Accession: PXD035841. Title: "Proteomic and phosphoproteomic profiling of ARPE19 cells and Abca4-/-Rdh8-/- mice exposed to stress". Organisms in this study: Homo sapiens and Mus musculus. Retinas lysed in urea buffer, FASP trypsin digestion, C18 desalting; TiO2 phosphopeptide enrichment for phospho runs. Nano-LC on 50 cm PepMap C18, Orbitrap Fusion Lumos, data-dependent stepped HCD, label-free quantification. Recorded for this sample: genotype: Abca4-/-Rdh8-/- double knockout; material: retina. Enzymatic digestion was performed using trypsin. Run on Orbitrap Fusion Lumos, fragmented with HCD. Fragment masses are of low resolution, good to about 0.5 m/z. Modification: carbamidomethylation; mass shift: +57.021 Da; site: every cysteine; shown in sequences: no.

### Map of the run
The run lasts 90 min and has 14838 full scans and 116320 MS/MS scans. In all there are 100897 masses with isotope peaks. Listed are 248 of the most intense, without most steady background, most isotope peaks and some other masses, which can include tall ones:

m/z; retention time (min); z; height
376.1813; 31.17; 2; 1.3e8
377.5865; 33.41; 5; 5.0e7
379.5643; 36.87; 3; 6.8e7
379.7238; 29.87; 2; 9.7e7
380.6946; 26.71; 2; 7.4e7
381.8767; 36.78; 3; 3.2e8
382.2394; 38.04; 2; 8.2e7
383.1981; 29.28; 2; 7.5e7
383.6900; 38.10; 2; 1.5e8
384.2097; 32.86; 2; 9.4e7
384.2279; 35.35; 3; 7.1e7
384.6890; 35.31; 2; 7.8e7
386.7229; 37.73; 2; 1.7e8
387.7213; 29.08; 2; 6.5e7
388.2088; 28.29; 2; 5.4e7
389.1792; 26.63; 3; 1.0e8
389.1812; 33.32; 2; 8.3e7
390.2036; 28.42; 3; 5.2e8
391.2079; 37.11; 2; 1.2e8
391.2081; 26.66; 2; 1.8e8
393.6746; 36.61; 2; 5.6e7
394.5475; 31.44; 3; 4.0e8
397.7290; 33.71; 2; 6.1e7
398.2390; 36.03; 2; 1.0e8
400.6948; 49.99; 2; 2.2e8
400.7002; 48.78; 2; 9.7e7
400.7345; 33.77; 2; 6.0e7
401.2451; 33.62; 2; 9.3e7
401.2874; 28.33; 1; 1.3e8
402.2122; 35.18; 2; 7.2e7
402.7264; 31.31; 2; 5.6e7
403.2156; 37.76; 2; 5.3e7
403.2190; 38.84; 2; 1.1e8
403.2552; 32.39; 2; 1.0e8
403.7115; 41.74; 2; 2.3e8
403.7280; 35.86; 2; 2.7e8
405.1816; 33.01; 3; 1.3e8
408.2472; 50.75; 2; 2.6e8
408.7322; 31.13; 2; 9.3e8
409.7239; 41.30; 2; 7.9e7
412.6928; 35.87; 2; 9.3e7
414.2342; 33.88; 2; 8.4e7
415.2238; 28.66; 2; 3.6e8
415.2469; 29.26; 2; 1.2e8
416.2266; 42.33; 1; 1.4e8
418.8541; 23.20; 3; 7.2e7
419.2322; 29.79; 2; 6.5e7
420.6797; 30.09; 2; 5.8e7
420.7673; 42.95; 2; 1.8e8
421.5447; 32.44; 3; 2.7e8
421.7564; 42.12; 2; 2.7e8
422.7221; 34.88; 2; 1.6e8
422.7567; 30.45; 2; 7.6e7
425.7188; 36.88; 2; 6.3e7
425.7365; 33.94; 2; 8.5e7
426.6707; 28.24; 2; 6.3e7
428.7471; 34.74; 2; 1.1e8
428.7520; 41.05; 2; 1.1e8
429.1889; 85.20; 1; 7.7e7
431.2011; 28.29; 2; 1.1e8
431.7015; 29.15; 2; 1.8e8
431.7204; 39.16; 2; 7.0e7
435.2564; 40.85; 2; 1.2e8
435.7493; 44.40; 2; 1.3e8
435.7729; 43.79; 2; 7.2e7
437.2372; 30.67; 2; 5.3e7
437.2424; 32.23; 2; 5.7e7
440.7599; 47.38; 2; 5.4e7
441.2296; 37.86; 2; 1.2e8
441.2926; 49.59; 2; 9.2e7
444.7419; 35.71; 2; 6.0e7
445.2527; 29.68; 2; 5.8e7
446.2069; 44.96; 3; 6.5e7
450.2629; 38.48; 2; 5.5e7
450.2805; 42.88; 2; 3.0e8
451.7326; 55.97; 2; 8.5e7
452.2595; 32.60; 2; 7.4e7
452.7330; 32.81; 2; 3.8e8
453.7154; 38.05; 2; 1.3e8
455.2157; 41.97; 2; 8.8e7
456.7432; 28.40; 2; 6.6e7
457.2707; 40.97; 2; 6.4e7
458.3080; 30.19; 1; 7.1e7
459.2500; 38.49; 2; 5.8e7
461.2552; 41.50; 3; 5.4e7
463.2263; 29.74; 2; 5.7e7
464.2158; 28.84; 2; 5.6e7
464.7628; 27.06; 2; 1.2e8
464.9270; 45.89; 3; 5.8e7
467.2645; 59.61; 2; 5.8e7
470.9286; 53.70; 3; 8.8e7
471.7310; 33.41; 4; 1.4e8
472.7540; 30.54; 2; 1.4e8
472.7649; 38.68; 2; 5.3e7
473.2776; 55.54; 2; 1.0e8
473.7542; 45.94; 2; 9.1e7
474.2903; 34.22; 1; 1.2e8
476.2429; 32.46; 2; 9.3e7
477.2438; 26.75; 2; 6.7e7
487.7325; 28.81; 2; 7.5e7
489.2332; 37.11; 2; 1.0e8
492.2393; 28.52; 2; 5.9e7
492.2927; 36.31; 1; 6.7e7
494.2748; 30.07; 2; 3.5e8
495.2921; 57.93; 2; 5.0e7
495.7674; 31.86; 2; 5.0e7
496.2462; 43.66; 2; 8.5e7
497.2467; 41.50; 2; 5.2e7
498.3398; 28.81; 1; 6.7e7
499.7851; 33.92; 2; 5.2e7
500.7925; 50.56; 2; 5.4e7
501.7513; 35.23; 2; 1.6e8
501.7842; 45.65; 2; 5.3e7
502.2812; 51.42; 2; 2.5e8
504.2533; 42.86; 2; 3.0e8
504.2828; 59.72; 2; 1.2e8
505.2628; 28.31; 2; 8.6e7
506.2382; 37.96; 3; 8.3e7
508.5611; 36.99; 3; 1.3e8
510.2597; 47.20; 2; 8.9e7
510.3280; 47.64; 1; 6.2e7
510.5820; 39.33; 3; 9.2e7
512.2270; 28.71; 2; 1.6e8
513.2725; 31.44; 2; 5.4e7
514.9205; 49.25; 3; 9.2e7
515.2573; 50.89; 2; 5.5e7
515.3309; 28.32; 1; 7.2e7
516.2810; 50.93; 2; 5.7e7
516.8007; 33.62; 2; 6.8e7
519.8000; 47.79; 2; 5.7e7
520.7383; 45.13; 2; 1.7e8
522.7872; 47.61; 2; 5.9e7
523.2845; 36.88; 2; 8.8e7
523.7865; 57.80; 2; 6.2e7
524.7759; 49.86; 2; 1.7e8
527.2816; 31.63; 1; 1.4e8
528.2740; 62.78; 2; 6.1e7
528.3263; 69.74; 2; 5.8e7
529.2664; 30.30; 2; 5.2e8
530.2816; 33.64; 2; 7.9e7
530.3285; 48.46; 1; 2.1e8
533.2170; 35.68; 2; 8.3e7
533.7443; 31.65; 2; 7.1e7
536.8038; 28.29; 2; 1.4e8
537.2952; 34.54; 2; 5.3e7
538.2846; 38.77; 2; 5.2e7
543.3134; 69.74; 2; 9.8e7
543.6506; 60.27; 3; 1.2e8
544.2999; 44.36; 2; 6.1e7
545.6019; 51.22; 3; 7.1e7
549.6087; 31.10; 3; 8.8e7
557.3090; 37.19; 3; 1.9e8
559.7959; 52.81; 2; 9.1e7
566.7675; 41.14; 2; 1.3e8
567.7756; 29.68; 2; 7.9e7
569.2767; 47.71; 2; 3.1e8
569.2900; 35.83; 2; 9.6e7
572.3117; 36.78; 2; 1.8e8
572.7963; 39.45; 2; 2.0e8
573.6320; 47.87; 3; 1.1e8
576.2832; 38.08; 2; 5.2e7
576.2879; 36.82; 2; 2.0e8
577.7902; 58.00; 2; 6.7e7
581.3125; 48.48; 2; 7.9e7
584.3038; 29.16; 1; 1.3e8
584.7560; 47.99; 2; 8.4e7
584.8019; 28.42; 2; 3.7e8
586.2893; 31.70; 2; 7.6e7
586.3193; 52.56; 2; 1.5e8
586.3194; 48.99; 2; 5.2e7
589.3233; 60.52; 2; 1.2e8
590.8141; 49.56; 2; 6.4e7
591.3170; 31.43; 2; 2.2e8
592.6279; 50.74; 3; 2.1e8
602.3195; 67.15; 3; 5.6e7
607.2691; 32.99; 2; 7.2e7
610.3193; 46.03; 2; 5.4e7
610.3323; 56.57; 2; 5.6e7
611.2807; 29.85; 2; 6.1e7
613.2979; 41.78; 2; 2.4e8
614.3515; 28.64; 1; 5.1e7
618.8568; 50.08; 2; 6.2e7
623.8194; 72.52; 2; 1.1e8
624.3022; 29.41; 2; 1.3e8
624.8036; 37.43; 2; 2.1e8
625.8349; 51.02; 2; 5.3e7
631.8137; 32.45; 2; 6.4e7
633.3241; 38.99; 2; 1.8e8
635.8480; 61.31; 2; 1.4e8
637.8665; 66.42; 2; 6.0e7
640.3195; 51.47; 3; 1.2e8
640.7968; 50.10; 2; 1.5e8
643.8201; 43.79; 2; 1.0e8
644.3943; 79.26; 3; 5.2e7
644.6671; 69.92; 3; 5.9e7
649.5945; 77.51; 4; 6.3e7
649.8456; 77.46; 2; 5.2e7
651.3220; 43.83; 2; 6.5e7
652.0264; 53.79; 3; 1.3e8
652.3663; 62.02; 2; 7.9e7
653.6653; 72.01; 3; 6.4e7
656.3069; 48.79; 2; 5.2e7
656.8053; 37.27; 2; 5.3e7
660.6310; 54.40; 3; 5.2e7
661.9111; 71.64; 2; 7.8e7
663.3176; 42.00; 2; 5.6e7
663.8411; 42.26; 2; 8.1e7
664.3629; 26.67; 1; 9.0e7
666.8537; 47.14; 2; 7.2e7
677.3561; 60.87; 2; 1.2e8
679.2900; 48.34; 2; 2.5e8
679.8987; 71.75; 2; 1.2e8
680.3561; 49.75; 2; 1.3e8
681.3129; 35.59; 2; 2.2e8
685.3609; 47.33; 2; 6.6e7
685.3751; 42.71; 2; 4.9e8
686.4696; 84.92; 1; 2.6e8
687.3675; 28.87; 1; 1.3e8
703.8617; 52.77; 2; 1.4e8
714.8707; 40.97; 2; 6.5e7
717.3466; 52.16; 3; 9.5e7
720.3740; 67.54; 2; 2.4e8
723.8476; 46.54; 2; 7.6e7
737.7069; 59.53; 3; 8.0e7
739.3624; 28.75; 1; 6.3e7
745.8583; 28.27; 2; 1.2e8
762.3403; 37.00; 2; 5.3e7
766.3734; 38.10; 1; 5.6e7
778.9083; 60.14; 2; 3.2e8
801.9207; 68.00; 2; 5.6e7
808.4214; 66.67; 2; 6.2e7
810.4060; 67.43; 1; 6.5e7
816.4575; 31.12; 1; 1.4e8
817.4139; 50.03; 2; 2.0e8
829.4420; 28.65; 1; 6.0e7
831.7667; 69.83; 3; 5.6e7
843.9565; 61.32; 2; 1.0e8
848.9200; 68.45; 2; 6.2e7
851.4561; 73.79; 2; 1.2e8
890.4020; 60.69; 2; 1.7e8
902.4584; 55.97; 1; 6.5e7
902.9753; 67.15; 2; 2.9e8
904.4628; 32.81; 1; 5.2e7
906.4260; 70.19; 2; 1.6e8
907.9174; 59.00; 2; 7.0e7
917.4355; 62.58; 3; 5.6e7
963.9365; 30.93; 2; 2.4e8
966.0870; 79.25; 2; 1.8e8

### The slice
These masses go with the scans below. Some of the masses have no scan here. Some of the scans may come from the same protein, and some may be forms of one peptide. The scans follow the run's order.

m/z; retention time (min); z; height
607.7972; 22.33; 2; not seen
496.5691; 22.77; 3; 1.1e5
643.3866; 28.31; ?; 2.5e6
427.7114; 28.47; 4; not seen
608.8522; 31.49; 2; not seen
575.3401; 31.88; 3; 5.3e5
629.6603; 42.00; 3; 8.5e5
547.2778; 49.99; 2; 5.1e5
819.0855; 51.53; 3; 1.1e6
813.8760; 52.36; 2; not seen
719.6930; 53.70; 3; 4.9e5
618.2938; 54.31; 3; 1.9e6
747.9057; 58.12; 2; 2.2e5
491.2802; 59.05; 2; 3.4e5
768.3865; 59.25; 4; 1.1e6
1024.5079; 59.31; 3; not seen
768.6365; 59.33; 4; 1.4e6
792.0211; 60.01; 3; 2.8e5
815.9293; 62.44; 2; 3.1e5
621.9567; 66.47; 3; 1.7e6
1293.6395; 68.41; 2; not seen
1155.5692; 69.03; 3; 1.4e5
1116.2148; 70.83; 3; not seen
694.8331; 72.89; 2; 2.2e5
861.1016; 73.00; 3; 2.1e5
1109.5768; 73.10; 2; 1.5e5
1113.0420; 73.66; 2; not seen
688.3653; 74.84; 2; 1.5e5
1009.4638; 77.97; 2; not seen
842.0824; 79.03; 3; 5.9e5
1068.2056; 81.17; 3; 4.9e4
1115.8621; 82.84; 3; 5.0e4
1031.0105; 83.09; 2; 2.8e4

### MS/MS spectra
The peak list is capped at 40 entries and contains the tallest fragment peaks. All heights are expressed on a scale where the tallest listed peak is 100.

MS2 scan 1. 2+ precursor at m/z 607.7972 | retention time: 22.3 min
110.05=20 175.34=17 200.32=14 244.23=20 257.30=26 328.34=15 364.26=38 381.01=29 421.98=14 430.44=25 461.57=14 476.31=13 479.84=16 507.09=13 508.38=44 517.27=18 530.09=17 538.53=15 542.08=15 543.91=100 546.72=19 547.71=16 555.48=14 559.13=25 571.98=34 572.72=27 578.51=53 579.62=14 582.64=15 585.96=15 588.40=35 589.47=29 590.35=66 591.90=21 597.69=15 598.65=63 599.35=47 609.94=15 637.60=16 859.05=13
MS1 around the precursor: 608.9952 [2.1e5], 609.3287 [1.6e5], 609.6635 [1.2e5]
ID: AGAGVGSHSSTQR, probability 99%
Fragment assignments:
immonium H 110.05
y1+ 175.34
b3+ 200.32
b4+ 257.30
a5+ 328.34
y8++ 430.44
y9++ 479.84
y10++ 508.38
y11++ 543.91
y12++ 572.72
y5+ 578.51
y5+ isotope 579.62
p-H2O++ 598.65
b8+ 637.60

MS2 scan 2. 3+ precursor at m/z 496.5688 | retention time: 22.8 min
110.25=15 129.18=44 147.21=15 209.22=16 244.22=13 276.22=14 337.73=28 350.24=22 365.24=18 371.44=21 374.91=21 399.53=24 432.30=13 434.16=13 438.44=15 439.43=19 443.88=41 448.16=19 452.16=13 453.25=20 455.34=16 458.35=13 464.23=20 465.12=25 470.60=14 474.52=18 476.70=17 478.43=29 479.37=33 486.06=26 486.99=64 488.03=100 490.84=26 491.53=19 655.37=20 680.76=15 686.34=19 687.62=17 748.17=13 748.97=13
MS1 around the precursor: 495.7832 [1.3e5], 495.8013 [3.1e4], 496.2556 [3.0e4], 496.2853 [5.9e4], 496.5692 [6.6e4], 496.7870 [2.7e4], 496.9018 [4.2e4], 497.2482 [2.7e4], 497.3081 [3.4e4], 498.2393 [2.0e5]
ID: KCQQEQDSLSHK, probability 90%
Fragment assignments:
immonium H 110.25
y1-H2O+ 129.18
y1+ 147.21
b3++ 209.22
b5++ 337.73
p-H2O+++ 490.84
y11++ 680.76
y6+ 686.34

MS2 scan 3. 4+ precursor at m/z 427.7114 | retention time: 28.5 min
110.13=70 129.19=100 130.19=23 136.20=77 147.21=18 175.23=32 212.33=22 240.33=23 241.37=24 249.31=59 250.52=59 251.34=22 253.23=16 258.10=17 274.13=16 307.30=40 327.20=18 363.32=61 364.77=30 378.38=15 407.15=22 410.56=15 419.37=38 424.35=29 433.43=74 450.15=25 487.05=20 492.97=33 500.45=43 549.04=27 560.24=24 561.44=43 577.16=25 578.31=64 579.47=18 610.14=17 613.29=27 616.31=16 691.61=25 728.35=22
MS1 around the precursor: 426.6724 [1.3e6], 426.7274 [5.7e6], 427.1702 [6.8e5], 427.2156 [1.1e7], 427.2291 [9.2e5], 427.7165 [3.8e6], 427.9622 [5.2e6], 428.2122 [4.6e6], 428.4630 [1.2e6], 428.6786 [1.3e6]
ID: ADPSELAAPELEDPPR via the M+1 peak, probability 50% / SYDQFFRDKIMEK via the M+1 peak, probability 15%
The fragments do not clearly separate these candidates.
Fragment assignments under the best match:
y1+ 175.23
y5++ or b6++ 307.30
b8++ 378.38
y5+ or b6+ 613.29

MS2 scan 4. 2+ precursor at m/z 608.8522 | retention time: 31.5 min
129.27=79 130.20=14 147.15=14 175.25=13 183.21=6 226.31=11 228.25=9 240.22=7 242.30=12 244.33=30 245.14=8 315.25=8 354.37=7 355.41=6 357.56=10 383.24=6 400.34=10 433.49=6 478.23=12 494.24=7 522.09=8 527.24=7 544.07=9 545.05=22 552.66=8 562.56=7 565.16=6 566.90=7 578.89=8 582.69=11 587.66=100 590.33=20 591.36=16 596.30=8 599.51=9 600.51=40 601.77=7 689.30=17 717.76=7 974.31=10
ID: KVEFVQELPK, probability 85% / KPEQIVDFLK, probability 10%
The fragments do not clearly separate these candidates.
Fragment assignments under the best match:
y1-H2O+ 129.27
y1+ 147.15
y2-H2O+ 226.31
b2+ 228.25
y2+ 244.33
y9++ 545.05

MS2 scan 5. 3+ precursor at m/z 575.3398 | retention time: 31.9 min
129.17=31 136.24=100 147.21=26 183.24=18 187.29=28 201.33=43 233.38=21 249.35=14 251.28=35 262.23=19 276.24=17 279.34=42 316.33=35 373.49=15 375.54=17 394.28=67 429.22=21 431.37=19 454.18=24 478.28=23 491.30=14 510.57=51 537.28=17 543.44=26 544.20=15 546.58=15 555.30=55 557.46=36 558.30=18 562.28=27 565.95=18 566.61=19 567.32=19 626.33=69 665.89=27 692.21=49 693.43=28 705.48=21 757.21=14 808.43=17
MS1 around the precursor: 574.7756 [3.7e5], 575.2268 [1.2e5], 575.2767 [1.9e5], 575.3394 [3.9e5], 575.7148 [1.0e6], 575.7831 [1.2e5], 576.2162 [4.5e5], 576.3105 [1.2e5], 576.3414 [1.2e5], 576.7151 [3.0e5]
ID: TSALGLGRAQPGELILK, probability 55%
Fragment assignments:
y1-H2O+ 129.17
y1+ 147.21
y3++ or b4++ 187.29
y3+ or b4+ 373.49
b10++ 478.28
b6+ 543.44
b12++ 555.30

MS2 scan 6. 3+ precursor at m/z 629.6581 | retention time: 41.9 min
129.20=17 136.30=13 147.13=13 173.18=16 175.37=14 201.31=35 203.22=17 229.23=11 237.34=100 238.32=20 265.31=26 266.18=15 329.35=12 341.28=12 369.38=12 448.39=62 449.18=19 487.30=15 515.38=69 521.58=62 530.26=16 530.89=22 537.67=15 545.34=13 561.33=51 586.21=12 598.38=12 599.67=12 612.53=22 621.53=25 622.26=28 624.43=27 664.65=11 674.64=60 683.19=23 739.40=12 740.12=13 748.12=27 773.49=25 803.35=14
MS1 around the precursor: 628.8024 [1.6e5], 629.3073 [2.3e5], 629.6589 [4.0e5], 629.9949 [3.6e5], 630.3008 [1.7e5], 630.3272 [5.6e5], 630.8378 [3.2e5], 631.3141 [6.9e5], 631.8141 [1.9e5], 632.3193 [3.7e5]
ID: no reliable match

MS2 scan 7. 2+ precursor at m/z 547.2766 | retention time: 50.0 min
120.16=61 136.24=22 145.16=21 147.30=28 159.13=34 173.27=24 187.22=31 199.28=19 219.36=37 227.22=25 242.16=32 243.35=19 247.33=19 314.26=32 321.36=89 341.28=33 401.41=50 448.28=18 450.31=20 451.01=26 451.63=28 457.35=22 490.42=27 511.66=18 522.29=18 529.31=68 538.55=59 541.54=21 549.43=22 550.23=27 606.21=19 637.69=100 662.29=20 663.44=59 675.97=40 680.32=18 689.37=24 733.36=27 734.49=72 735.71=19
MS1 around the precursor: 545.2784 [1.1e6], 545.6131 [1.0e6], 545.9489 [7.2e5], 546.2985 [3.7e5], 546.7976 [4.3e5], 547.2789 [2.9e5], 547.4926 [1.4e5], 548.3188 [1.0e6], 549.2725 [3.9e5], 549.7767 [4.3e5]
ID: ADGNVFETIK, probability 90%
Fragment assignments:
immonium F 120.16
y1+ 147.30
a2+ 159.13
b2+ 187.22
b4-NH3+ 341.28
b5+ 457.35
y4+ 490.42
p-H2O++ 538.55
b7+ 733.36

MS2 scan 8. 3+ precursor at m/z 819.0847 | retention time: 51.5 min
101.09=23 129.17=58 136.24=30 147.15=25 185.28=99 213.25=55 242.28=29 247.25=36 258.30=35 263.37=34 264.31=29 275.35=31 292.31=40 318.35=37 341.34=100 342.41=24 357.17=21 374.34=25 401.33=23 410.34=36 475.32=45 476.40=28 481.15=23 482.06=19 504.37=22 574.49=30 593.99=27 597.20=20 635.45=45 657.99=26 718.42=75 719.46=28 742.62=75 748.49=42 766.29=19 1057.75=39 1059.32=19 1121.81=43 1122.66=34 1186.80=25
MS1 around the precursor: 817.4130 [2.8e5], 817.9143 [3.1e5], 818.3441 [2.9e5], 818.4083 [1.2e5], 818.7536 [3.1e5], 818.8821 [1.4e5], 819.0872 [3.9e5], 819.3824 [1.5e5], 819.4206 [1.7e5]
ID: VLQYYQESEKPEELGSVTVQK via the M+1 peak, probability 85%
Fragment assignments:
y1-H2O+ 129.17
immonium Y 136.24
y1+ 147.15
a2+ 185.28
b2+ 213.25
y2+ 275.35
b3+ 341.34
y3-NH3+ 357.17
y3+ 374.34
y4+ 475.32
y9++ 481.15
b4+ 504.37
y5+ 574.49
y11++ 593.99
y12++ 657.99
y7+ 718.42
y7+ isotope 719.46
y14++ 766.29
y18++ 1057.75
y19++ 1121.81
y11+ 1186.80

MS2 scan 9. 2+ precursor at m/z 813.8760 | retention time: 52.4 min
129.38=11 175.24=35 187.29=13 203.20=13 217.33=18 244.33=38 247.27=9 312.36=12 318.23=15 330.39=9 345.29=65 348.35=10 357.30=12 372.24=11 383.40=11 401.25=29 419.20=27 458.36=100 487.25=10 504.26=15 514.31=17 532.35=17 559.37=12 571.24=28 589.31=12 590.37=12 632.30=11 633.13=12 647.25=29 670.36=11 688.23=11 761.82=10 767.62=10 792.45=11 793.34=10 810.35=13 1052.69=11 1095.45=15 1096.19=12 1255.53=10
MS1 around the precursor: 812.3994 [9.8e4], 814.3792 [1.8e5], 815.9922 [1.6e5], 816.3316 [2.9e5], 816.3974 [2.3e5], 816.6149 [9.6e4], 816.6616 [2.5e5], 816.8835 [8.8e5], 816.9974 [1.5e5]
ID: AMDTLGVEYGDK(carb)ER, probability 90%
Fragment assignments:
y1+ or a2+ 175.24
b2+ 203.20
b3+ 318.23
b4-H2O+ 401.25
b4+ 419.20
y3-NH3+ 458.36
a5+ 504.26
b5-H2O+ 514.31
b5+ 532.35
b6-H2O+ 571.24
b6+ 589.31
y4+ 590.37
y5+ 647.25
b7-H2O+ 670.36
b7+ 688.23
y6-H2O+ 792.45
y6+ 810.35
y9+ 1095.45

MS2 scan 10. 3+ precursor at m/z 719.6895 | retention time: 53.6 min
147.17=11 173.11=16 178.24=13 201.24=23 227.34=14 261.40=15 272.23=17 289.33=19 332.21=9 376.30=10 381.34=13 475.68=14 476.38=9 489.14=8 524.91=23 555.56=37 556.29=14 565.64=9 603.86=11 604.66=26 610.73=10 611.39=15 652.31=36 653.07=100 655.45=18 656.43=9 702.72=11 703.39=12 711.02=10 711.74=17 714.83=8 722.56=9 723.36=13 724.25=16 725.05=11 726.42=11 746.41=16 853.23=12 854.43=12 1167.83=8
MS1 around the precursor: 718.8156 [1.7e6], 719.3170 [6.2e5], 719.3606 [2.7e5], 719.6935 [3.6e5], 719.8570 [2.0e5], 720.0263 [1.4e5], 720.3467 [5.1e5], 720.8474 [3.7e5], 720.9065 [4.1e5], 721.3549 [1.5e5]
ID: GGRPNEIEPPPPEMPPWQK via the M+1 peak, probability 35%
Fragment assignments:
y1+ 147.17
b9++ 475.68
y9++ 555.56
y10++ 603.86
b6+ 611.39
y11++ 652.31
y5+ 655.45
y5+ isotope 656.43
b7+ 724.25
b8+ 853.23

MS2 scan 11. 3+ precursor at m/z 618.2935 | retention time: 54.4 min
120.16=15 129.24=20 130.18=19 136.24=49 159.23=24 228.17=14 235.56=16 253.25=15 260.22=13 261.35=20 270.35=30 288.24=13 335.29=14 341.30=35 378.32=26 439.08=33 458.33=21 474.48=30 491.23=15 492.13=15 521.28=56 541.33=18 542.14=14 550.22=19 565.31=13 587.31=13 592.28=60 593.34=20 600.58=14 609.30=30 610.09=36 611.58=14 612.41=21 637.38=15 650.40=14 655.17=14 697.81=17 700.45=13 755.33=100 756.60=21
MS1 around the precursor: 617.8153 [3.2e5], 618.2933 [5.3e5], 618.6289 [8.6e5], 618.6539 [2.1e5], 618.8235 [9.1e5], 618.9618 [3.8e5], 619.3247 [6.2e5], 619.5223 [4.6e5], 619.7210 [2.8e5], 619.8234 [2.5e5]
ID: SDTHTLVTSGVYAWCR, probability 90%
Fragment assignments:
immonium Y 136.24
immonium W 159.23
y3++ 261.35
y2+ 335.29
y3+ 521.28
y9++ or b11++ 550.22
y4+ 592.28
y4+ isotope 593.34
p-H2O+++ 612.41
b6-H2O+ 637.38
b6+ 655.17
y5+ 755.33

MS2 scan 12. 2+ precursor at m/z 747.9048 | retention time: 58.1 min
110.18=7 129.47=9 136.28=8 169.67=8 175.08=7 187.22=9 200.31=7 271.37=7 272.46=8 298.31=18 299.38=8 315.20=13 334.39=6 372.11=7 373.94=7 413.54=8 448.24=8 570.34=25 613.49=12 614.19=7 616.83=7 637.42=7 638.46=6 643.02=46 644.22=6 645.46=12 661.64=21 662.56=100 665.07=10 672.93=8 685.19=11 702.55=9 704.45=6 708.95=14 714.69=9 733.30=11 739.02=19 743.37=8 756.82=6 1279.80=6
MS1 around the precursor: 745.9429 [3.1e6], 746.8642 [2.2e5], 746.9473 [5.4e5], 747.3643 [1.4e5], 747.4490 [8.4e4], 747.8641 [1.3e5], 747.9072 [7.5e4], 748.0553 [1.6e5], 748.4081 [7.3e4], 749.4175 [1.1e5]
ID: NGVNALQLDPALNR, probability 25%
Fragment assignments:
y1+ 175.08
y5+ 570.34
y12++ 662.56
y6+ 685.19
p-H2O++ 739.02

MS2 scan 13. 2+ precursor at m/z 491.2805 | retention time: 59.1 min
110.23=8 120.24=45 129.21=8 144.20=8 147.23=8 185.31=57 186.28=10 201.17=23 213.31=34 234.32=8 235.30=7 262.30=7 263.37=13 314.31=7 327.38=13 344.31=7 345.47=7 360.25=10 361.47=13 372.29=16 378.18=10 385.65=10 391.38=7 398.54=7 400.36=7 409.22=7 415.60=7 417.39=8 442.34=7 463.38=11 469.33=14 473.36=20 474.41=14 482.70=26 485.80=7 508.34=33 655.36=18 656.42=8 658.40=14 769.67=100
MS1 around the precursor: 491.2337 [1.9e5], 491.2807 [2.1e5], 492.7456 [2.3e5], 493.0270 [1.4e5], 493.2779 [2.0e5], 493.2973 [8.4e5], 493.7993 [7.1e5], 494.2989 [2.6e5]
ID: LVNFFVSR, probability 99%
Fragment assignments:
immonium F 120.24
a2+ 185.31
b2+ 213.31
y2+ 262.30
b3+ 327.38
y3-NH3+ 344.31
y3+ 361.47
y6++ 385.65
p-H2O++ 482.70
y4+ 508.34
y5+ 655.36
y5+ isotope 656.42
y6+ 769.67

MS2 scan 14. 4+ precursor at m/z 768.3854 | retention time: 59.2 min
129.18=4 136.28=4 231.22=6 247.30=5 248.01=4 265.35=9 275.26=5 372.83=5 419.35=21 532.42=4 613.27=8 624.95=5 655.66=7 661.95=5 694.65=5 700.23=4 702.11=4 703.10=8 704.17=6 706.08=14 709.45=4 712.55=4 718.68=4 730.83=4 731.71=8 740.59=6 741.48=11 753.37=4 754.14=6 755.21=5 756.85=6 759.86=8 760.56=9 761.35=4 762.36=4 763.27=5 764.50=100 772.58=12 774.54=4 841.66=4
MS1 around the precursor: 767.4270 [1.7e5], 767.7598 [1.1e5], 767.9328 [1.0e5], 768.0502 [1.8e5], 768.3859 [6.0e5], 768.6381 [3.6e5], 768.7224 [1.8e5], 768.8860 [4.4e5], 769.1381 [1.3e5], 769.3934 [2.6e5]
ID: QFCLQNAQHDPLLTGVSSSTNPFRPQK, probability 90%
Fragment assignments:
y2+ 275.26
y13++ 703.10
y14++ 753.37
y6+ 772.58

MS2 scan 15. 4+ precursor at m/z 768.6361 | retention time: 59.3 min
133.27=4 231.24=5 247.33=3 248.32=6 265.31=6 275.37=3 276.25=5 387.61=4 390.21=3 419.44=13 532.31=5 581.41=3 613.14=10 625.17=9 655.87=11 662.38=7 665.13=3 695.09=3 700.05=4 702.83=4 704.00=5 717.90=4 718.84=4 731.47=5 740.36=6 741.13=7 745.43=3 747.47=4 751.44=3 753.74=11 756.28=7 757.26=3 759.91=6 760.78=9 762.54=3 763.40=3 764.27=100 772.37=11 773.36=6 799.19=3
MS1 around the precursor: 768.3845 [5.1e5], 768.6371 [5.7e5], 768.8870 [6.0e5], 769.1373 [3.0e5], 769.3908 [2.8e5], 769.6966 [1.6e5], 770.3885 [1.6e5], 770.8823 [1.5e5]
ID: QFCLQNAQHDPLLTGVSSSTNPFRPQK via the M+1 peak, probability 45%
Fragment assignments:
b2+ 276.25
b4-NH3+ 532.31
y11++ 625.17
y13++ 702.83
y14++ 753.74
y21+++ 760.78
p-H2O++++ 764.27
y6+ 772.37

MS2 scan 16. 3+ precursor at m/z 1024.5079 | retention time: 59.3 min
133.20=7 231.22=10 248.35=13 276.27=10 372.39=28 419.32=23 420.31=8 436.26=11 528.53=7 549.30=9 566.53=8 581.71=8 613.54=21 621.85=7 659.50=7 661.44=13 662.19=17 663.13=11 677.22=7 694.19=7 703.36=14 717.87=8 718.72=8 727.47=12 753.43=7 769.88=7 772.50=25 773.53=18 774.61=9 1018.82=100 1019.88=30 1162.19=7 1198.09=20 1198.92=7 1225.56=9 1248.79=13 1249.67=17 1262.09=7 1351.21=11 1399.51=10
ID: QFCLQNAQHDPLLTGVSSSTN(deam)PFRPQK, probability 60% / QFCLQNAQ(deam)HDPLLTGVSSSTNPFRPQK, probability 10% / QFCLQN(deam)AQHDPLLTGVSSSTNPFRPQK, probability 5% / QFCLQNAQHDPLLTGVSSSTNPFRPQK via the M+1 peak, probability 5%
Fragment assignments under the best match:
a2+ 248.35
b2+ 276.27
y3+ 372.39
b3+ 436.26
y4+ 528.53
b4+ 549.30
y10++ 581.71
b10++ 621.85
b5-H2O+ 659.50
y13++ 703.36
y6+ 772.50
p-H2O+++ 1018.82
y22++ 1198.09
b10-NH3+ 1225.56
y11+ 1249.67
y23++ 1262.09
b25++ 1399.51

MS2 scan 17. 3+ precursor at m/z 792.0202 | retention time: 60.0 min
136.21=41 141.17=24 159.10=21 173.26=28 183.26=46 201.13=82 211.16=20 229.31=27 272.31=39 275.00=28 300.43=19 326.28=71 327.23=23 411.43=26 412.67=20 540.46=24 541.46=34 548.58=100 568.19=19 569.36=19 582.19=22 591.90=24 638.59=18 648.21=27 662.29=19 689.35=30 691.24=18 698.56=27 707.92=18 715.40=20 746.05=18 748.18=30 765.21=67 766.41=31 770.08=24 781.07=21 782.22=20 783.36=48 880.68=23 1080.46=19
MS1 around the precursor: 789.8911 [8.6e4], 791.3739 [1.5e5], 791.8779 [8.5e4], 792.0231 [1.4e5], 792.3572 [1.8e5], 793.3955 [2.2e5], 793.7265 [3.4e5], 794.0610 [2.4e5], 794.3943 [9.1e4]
ID: EVYQYMHETITVN(deam)GCPEFR, probability 40%
Fragment assignments:
immonium Y 136.21
a2+ 201.13
b2-H2O+ 211.16
b2+ 229.31
y4++ 275.00
y4+ 548.58
y11++ or b10++ 648.21
b11++ 698.56
b12++ 748.18
y6+ 765.21
y13++ 781.07
y7+ 880.68
b8+ or y9+ 1080.46

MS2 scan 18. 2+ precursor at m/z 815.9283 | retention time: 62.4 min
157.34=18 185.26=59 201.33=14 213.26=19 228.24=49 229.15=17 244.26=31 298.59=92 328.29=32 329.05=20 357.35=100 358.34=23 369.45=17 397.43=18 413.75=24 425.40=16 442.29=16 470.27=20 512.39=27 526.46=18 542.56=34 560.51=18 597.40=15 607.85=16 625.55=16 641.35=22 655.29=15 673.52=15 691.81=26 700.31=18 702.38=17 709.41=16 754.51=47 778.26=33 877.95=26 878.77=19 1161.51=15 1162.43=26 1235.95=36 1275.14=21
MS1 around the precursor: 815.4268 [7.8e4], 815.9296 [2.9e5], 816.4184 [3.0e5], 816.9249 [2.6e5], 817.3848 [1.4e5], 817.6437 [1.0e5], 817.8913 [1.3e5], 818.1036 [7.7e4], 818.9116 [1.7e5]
ID: LNEIGLNVSMDGQLK, probability 99%
Fragment assignments:
b2+ 228.24
b3+ 357.35
b3+ isotope 358.34
a4+ 442.29
b4+ 470.27
y5+ 560.51
y6-H2O+ 673.52
y13++ 702.38
b7+ 754.51
y7+ 778.26
y11+ 1161.51

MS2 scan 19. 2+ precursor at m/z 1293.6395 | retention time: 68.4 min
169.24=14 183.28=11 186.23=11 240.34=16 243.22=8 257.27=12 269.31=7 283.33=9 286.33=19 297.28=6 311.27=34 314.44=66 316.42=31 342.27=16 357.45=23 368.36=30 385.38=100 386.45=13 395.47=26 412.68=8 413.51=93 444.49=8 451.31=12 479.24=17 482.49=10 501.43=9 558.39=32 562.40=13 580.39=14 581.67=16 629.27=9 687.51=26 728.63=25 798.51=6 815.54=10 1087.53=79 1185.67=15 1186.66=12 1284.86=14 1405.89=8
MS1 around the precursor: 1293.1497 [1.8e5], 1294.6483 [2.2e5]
ID: AGGAGVPAFYTSTGYGTLVQEGGSPIK via the M+1 peak, probability 35% / AGGAGVPAFYTSTGYGTLVQ(deam)EGGSPIK, probability 10%
The 1 Da shift has two readings: isotope or deamidation.
Fragment assignments under the best match:
b3-NH3+ 169.24
b3+ 186.23
y2-NH3+ 243.22
b4+ 257.27
a5+ 286.33
b5-NH3+ 297.28
b5+ 314.44
y3+ 357.45
a6+ 385.38
b6-H2O+ 395.47
b6+ 413.51
y4+ 444.49
a7+ 482.49
y5+ 501.43
y6+ 558.39
b8+ 581.67
y7+ 687.51
b9+ 728.63
y8-NH3+ 798.51
y8+ 815.54
y21++ 1087.53
y12+ 1185.67
y12+ isotope 1186.66
y14+ 1405.89

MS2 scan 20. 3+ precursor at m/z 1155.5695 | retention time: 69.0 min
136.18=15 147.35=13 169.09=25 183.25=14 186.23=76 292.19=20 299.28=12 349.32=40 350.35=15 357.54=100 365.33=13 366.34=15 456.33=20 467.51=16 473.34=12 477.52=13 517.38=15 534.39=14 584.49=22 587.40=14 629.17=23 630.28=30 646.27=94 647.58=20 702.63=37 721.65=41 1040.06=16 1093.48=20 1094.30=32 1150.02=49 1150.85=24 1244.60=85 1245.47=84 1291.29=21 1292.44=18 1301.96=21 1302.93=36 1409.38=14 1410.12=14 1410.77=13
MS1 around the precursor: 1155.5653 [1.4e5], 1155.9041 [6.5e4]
ID: GQYQGLSQDPNSLSNLDQDLPN(deam)NMIHQVPIK, probability 25% / GQYQGLSQDPNSLSNLDQDLPNN(deam)MIHQVPIK, probability 25% / GQYQGLSQDPNSLSNLDQDLPNNMIHQVPIK via the M+1 peak, probability 25%
Fragment assignments under the best match:
immonium Y 136.18
y1+ 147.35
b2-NH3+ 169.09
b2+ 186.23
b3+ 349.32
y3+ 357.54
y4+ 456.33
b4+ 477.52
b5-NH3+ 517.38
b5+ 534.39
y5+ 584.49
b6+ 647.58
y6+ 721.65
y29+++ 1094.30
p-H2O+++ 1150.02
y22++ 1244.60
y25++ 1410.12

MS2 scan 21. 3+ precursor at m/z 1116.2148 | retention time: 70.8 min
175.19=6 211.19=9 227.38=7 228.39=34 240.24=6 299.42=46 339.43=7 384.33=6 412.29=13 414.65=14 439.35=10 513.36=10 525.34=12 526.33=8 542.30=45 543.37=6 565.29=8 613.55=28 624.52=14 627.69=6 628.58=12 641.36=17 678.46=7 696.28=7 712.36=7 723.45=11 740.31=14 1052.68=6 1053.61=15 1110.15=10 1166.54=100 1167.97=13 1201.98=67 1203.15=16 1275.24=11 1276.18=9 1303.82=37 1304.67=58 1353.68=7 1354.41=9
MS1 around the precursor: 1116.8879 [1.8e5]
ID: VQALNDVGFAPEPAAVMGHSGEDLPMVAPGNVR via the M+1 peak, probability 45%
Fragment assignments:
y1+ 175.19
b2-NH3+ 211.19
b2+ 228.39
b3+ 299.42
a4+ 384.33
b4+ 412.29
y5-NH3+ 525.34
y5+ 542.30
y5+ isotope 543.37
y6+ 613.55
b6+ 641.36
y7+ 712.36
b7-NH3+ 723.45
b7+ 740.31
y10+ 1053.61
p-H2O+++ 1110.15
y23++ 1166.54
y24++ 1201.98
y25++ 1275.24
y26++ 1303.82

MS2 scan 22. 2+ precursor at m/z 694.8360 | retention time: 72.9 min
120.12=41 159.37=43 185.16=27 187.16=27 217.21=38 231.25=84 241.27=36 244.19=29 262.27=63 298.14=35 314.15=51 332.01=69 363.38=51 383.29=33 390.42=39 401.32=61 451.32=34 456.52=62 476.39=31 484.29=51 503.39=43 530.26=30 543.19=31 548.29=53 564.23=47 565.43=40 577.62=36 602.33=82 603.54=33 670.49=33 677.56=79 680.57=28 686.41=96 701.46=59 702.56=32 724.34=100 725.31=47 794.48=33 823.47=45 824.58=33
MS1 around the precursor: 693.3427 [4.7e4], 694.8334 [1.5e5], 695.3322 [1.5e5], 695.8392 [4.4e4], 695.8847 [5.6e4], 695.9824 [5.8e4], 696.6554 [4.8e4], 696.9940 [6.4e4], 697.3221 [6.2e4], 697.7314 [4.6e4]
ID: DDTSFVFTLTDK, probability 99%
Fragment assignments:
immonium F 120.12
b2+ 231.25
y2-H2O+ 244.19
y2+ 262.27
b3-H2O+ 314.15
y3+ 363.38
b4-H2O+ 401.32
y4+ 476.39
b5-H2O+ 548.29
y5+ 577.62
y6+ 724.34
y6+ isotope 725.31
y7+ 823.47

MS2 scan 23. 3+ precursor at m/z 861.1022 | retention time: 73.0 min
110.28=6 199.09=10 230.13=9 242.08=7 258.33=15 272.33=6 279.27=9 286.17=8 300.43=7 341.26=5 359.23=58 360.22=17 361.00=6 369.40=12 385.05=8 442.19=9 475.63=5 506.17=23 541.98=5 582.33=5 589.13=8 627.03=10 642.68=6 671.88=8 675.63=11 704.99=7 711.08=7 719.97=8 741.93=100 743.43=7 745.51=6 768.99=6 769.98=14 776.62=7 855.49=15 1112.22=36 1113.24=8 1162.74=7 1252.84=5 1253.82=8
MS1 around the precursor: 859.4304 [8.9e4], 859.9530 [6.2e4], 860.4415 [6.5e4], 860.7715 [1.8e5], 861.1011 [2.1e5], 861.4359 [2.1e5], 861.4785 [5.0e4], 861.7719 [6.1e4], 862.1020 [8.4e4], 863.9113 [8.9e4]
ID: CPTPPMMTLISVGGQHQGVFGLPR via the M+1 peak, probability 85%
Fragment assignments:
a2+ 230.13
y2+ 272.33
b3+ 359.23
b3+ isotope 360.22
y3+ 385.05
y4+ 442.19
y9++ or b9-H2O++ 506.17
y5+ 589.13
y12++ 627.03
y14++ 719.97
y7+ 745.51
y8-H2O+ 855.49

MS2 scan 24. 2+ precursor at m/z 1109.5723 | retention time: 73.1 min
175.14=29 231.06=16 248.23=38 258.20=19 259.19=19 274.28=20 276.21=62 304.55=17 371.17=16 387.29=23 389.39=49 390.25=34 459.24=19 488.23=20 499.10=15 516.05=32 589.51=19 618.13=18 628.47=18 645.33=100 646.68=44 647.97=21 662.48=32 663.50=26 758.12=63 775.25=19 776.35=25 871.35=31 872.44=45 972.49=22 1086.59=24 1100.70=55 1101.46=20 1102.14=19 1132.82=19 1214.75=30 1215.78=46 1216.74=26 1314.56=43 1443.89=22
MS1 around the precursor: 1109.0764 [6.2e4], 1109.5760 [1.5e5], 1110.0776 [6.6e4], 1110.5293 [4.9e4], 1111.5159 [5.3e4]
ID: QFLSGELEVELTPQ(deam)GTLAER, probability 65% / QFLSGELEVELTPQGTLAER via the M+1 peak, probability 10%
Fragment assignments under the best match:
y1+ 175.14
a2+ 248.23
b2-H2O+ 258.20
b2+ 276.21
y2+ 304.55
b3-H2O+ 371.17
b3+ 389.39
b4-NH3+ 459.24
y4+ 488.23
y5+ 589.51
y6-H2O+ 628.47
b6-NH3+ 645.33
y6+ 646.68
b6+ 662.48
y7+ or b7+ 775.25
y8+ 872.44
y18++ 972.49
y10+ 1086.59
p-H2O++ 1100.70
b10+ 1132.82
y11+ 1215.78
y11+ isotope 1216.74
y12+ 1314.56
y13+ or b13+ 1443.89

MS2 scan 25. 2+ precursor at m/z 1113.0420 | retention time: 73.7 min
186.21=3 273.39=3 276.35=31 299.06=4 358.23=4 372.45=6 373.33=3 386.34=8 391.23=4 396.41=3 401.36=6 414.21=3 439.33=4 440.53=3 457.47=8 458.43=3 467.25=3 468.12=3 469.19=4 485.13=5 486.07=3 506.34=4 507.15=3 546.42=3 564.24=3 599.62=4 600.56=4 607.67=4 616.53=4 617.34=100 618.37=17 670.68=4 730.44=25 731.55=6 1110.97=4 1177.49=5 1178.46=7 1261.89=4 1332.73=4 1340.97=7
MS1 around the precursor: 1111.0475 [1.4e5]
ID: VSQGLN(deam)GDLYFSNVLPEDTR, probability 70% / VSQ(deam)GLNGDLYFSNVLPEDTR, probability 10%
These differ only in where the modification sits.
Fragment assignments under the best match:
y2+ 276.35
y3+ 391.23
a5+ 457.47
b5-H2O+ 467.25
y5+ 617.34
y5+ isotope 618.37
y6+ 730.44
y6+ isotope 731.55
b11-NH3+ 1178.46

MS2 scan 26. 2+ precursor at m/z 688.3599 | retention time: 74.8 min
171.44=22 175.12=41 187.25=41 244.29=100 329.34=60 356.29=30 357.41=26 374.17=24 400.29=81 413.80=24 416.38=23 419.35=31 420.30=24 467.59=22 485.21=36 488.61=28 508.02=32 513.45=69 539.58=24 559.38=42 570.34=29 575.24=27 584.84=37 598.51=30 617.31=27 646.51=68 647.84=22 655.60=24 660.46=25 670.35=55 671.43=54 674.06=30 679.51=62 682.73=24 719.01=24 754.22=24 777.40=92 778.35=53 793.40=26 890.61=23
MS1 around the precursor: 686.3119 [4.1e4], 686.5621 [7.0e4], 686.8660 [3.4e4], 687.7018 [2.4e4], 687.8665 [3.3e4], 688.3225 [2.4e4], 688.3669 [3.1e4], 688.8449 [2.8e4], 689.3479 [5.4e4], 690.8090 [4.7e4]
ID: GEGLQLMNLMLR via the M+1 peak, probability 55% / GEGLQ(deam)LMNLMLR, probability 25%
Fragment assignments under the best match:
y1+ 175.12
b2+ 187.25
b3+ 244.29
y3+ 419.35
b5+ 485.21
b6+ 598.51
y5+ 646.51
y6+ 777.40
y6+ isotope 778.35
y7+ 890.61

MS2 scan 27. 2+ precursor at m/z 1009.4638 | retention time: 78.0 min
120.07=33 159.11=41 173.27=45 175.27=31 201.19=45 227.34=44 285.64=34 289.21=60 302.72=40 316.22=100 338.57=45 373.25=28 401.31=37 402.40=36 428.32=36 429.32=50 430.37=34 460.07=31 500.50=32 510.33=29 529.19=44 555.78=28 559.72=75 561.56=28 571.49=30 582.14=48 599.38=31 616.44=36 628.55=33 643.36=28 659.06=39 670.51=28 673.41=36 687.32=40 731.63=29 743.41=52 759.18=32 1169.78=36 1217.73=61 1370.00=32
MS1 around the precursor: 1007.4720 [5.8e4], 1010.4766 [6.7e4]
ID: WDAENAIQQMGGQWLGGR via the M+1 peak, probability 25% / WDAENAIQQ(deam)MGGQWLGGR, probability 25% / WDAENAIQ(deam)QMGGQWLGGR, probability 15% / WDAEN(deam)AIQQMGGQWLGGR, probability 5%
Fragment assignments under the best match:
y1+ 175.27
y3+ 289.21
b3+ 373.25
b5-NH3+ 599.38
b5+ 616.44
b6-NH3+ 670.51
b6+ 687.32
y11+ 1217.73

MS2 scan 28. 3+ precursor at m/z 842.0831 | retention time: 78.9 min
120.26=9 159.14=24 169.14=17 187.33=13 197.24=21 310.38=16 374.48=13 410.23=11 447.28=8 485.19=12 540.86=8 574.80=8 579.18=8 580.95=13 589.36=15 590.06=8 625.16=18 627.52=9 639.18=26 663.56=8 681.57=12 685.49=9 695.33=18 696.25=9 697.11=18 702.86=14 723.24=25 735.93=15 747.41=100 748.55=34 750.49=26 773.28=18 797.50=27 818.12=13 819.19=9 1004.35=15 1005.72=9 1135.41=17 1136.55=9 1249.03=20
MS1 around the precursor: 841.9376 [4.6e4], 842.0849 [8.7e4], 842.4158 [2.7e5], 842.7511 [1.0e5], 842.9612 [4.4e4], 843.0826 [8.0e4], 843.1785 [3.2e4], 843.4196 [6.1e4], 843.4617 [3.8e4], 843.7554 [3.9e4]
ID: QKEFFDVWPVLMGEAPAYSGPR, probability 90%
Fragment assignments:
immonium W 159.14
b8++ 540.86
y5+ 579.18
b9++ 589.36
y12++ 625.16
b10++ 639.18
b11++ 695.33
y14++ 723.24
y7+ 747.41
y7+ isotope 748.55
y8+ 818.12
y10+ 1004.35
y11+ 1135.41
y11+ isotope 1136.55

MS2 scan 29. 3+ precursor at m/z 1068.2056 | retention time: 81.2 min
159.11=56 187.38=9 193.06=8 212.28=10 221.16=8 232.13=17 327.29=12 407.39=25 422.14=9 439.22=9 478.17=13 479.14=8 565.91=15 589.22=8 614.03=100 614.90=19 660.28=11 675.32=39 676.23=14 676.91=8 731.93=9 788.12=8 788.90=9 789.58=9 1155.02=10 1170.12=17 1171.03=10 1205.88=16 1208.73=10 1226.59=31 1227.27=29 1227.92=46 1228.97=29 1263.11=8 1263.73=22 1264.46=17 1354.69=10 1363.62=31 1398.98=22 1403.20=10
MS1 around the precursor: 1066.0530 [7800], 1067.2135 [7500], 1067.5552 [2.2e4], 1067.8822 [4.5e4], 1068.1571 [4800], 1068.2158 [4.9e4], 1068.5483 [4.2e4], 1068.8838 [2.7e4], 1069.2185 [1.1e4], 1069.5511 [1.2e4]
ID: GYWASLDASTQTTHELTIPNN(deam)LIGCIIGR, probability 30% / GYWASLDASTQ(deam)TTHELTIPNNLIGCIIGR, probability 25% / GYWASLDASTQTTHELTIPN(deam)NLIGCIIGR, probability 20%
These differ only in where the modification sits.
Fragment assignments under the best match:
immonium W 159.11
a2+ 193.06
b2+ 221.16
y2+ 232.13
y3-H2O+ 327.29
b3+ 407.39
b4+ 478.17
y10++ 565.91
b6-H2O+ 660.28
y6+ 675.32
y6+ isotope 676.23
y7+ 788.12
y21++ 1170.12
y22++ 1205.88
y11+ 1227.92
y11+ isotope 1228.97
y23++ 1263.11
b23++ or b12-NH3+ 1264.46
y25++ 1363.62
y26++ 1398.98

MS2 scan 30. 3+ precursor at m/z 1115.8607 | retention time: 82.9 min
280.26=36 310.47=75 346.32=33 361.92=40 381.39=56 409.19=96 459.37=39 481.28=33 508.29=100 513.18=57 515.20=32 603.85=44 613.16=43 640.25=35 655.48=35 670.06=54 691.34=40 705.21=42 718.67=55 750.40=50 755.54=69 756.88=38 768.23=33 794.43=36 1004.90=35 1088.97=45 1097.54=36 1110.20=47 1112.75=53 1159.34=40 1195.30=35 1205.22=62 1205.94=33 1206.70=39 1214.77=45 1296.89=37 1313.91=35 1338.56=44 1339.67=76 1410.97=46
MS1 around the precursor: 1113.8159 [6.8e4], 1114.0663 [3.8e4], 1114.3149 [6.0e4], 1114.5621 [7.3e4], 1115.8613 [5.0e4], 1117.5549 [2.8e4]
ID: YPLEDHPEFPLPPDVVFFCQ(deam)PEGCLSVR, probability 20% / YPLEDHPEFPLPPDVVFFCQPEGCLSVR via the M+1 peak, probability 15%
The 1 Da shift has two readings: isotope or deamidation.
Fragment assignments under the best match:
a3+ 346.32
b11++ 670.06
y6+ 691.34
b12++ 718.67
b6+ 755.54
y17++ 1004.90
y10+ 1206.70
b11+ 1338.56

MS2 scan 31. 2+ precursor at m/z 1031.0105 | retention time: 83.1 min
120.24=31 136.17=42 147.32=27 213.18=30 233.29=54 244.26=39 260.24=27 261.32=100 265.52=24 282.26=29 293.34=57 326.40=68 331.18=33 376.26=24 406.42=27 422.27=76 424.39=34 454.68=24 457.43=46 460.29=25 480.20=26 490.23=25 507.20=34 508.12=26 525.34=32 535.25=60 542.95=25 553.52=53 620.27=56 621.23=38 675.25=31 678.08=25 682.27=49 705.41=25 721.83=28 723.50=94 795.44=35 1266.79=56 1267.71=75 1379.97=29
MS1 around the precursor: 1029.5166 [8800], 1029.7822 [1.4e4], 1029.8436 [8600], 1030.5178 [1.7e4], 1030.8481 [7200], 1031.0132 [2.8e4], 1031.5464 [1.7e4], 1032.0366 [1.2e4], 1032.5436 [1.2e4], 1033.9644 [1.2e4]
ID: FLYEELGLDSTDAFEALK, probability 99%
Fragment assignments:
immonium Y 136.17
y1+ 147.32
a2+ 233.29
y2+ 260.24
b2+ 261.32
y3+ 331.18
b3-H2O+ 406.42
b3+ 424.39
y4+ 460.29
b4-H2O+ 535.25
b4+ 553.52
b5+ 682.27
b6+ 795.44
y12+ 1266.79
y13+ 1379.97

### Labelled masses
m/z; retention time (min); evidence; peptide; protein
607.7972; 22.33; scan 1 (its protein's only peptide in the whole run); AGAGVGSHSSTQR; Nrxn2 (rests on one peptide)
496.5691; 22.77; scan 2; KCQQEQDSLSHK; Cdr2
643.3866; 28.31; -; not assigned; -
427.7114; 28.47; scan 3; ADPSELAAPELEDPPR via the M+1 peak (only a guess); Micu3, if the peptide is right
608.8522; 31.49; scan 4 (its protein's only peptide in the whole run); KVEFVQELPK; Acsm4 (rests on one peptide)
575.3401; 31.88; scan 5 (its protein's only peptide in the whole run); TSALGLGRAQPGELILK (uncertain); Mycn, if the peptide is right (rests on one peptide)
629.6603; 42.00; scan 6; not assigned; -
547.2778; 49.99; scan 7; ADGNVFETIK; Wdr17
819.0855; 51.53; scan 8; VLQYYQESEKPEELGSVTVQK via the M+1 peak; Mtch2
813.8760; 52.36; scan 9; AMDTLGVEYGDK(carb)ER; Gnao1
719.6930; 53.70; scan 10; GGRPNEIEPPPPEMPPWQK via the M+1 peak (only a guess); Fam98b (or a close relative), if the peptide is right
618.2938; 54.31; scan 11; SDTHTLVTSGVYAWCR; Icmt
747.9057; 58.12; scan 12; NGVNALQLDPALNR (only a guess); Wdr48, if the peptide is right
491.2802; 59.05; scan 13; LVNFFVSR; Wdr17
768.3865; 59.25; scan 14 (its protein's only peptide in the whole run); QFCLQNAQHDPLLTGVSSSTNPFRPQK; Gng5 (or a close relative) (rests on one peptide)
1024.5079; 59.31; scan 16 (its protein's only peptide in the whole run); QFCLQNAQHDPLLTGVSSSTN(deam)PFRPQK (modification uncertain); Gng5 (or a close relative) (rests on one peptide)
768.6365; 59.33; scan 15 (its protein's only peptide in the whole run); QFCLQNAQHDPLLTGVSSSTNPFRPQK via the M+1 peak (only a guess); Gng5 (or a close relative), if the peptide is right (rests on one peptide)
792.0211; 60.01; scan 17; EVYQYMHETITVN(deam)GCPEFR (only a guess); Lin7a, if the peptide is right
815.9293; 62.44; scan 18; LNEIGLNVSMDGQLK; Map4
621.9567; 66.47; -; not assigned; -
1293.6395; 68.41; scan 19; AGGAGVPAFYTSTGYGTLVQEGGSPIK via the M+1 peak (only a guess); Oxct1, if the peptide is right
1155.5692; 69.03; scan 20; GQYQGLSQDPNSLSNLDQDLPN(deam)NMIHQVPIK (only a guess); Uggt1, if the peptide is right
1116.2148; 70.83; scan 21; VQALNDVGFAPEPAAVMGHSGEDLPMVAPGNVR via the M+1 peak (only a guess); Nrcam, if the peptide is right
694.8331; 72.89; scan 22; DDTSFVFTLTDK; Madd
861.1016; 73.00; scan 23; CPTPPMMTLISVGGQHQGVFGLPR via the M+1 peak; Ppt1
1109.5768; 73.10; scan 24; QFLSGELEVELTPQ(deam)GTLAER (uncertain); Oxct1, if the peptide is right
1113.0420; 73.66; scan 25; VSQGLN(deam)GDLYFSNVLPEDTR (site uncertain); Nrcam
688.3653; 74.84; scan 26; GEGLQLMNLMLR via the M+1 peak (modification uncertain); Ctnnbl1
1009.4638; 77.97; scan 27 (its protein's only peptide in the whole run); WDAENAIQQMGGQWLGGR via the M+1 peak (only a guess); Tia1, if the peptide is right (rests on one peptide)
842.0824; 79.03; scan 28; QKEFFDVWPVLMGEAPAYSGPR; Pde6a
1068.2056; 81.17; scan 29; GYWASLDASTQTTHELTIPNN(deam)LIGCIIGR (only a guess); Pcbp1, if the peptide is right
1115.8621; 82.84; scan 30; YPLEDHPEFPLPPDVVFFCQ(deam)PEGCLSVR (only a guess); Madd, if the peptide is right
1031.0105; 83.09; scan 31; FLYEELGLDSTDAFEALK; Prepl

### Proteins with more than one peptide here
- Scans 7 and 13: 2 peptides of WD repeat domain 17 (Wdr17, E9Q271). These scans cover residues 892-899 and 1091-1100 of its 1322 residues.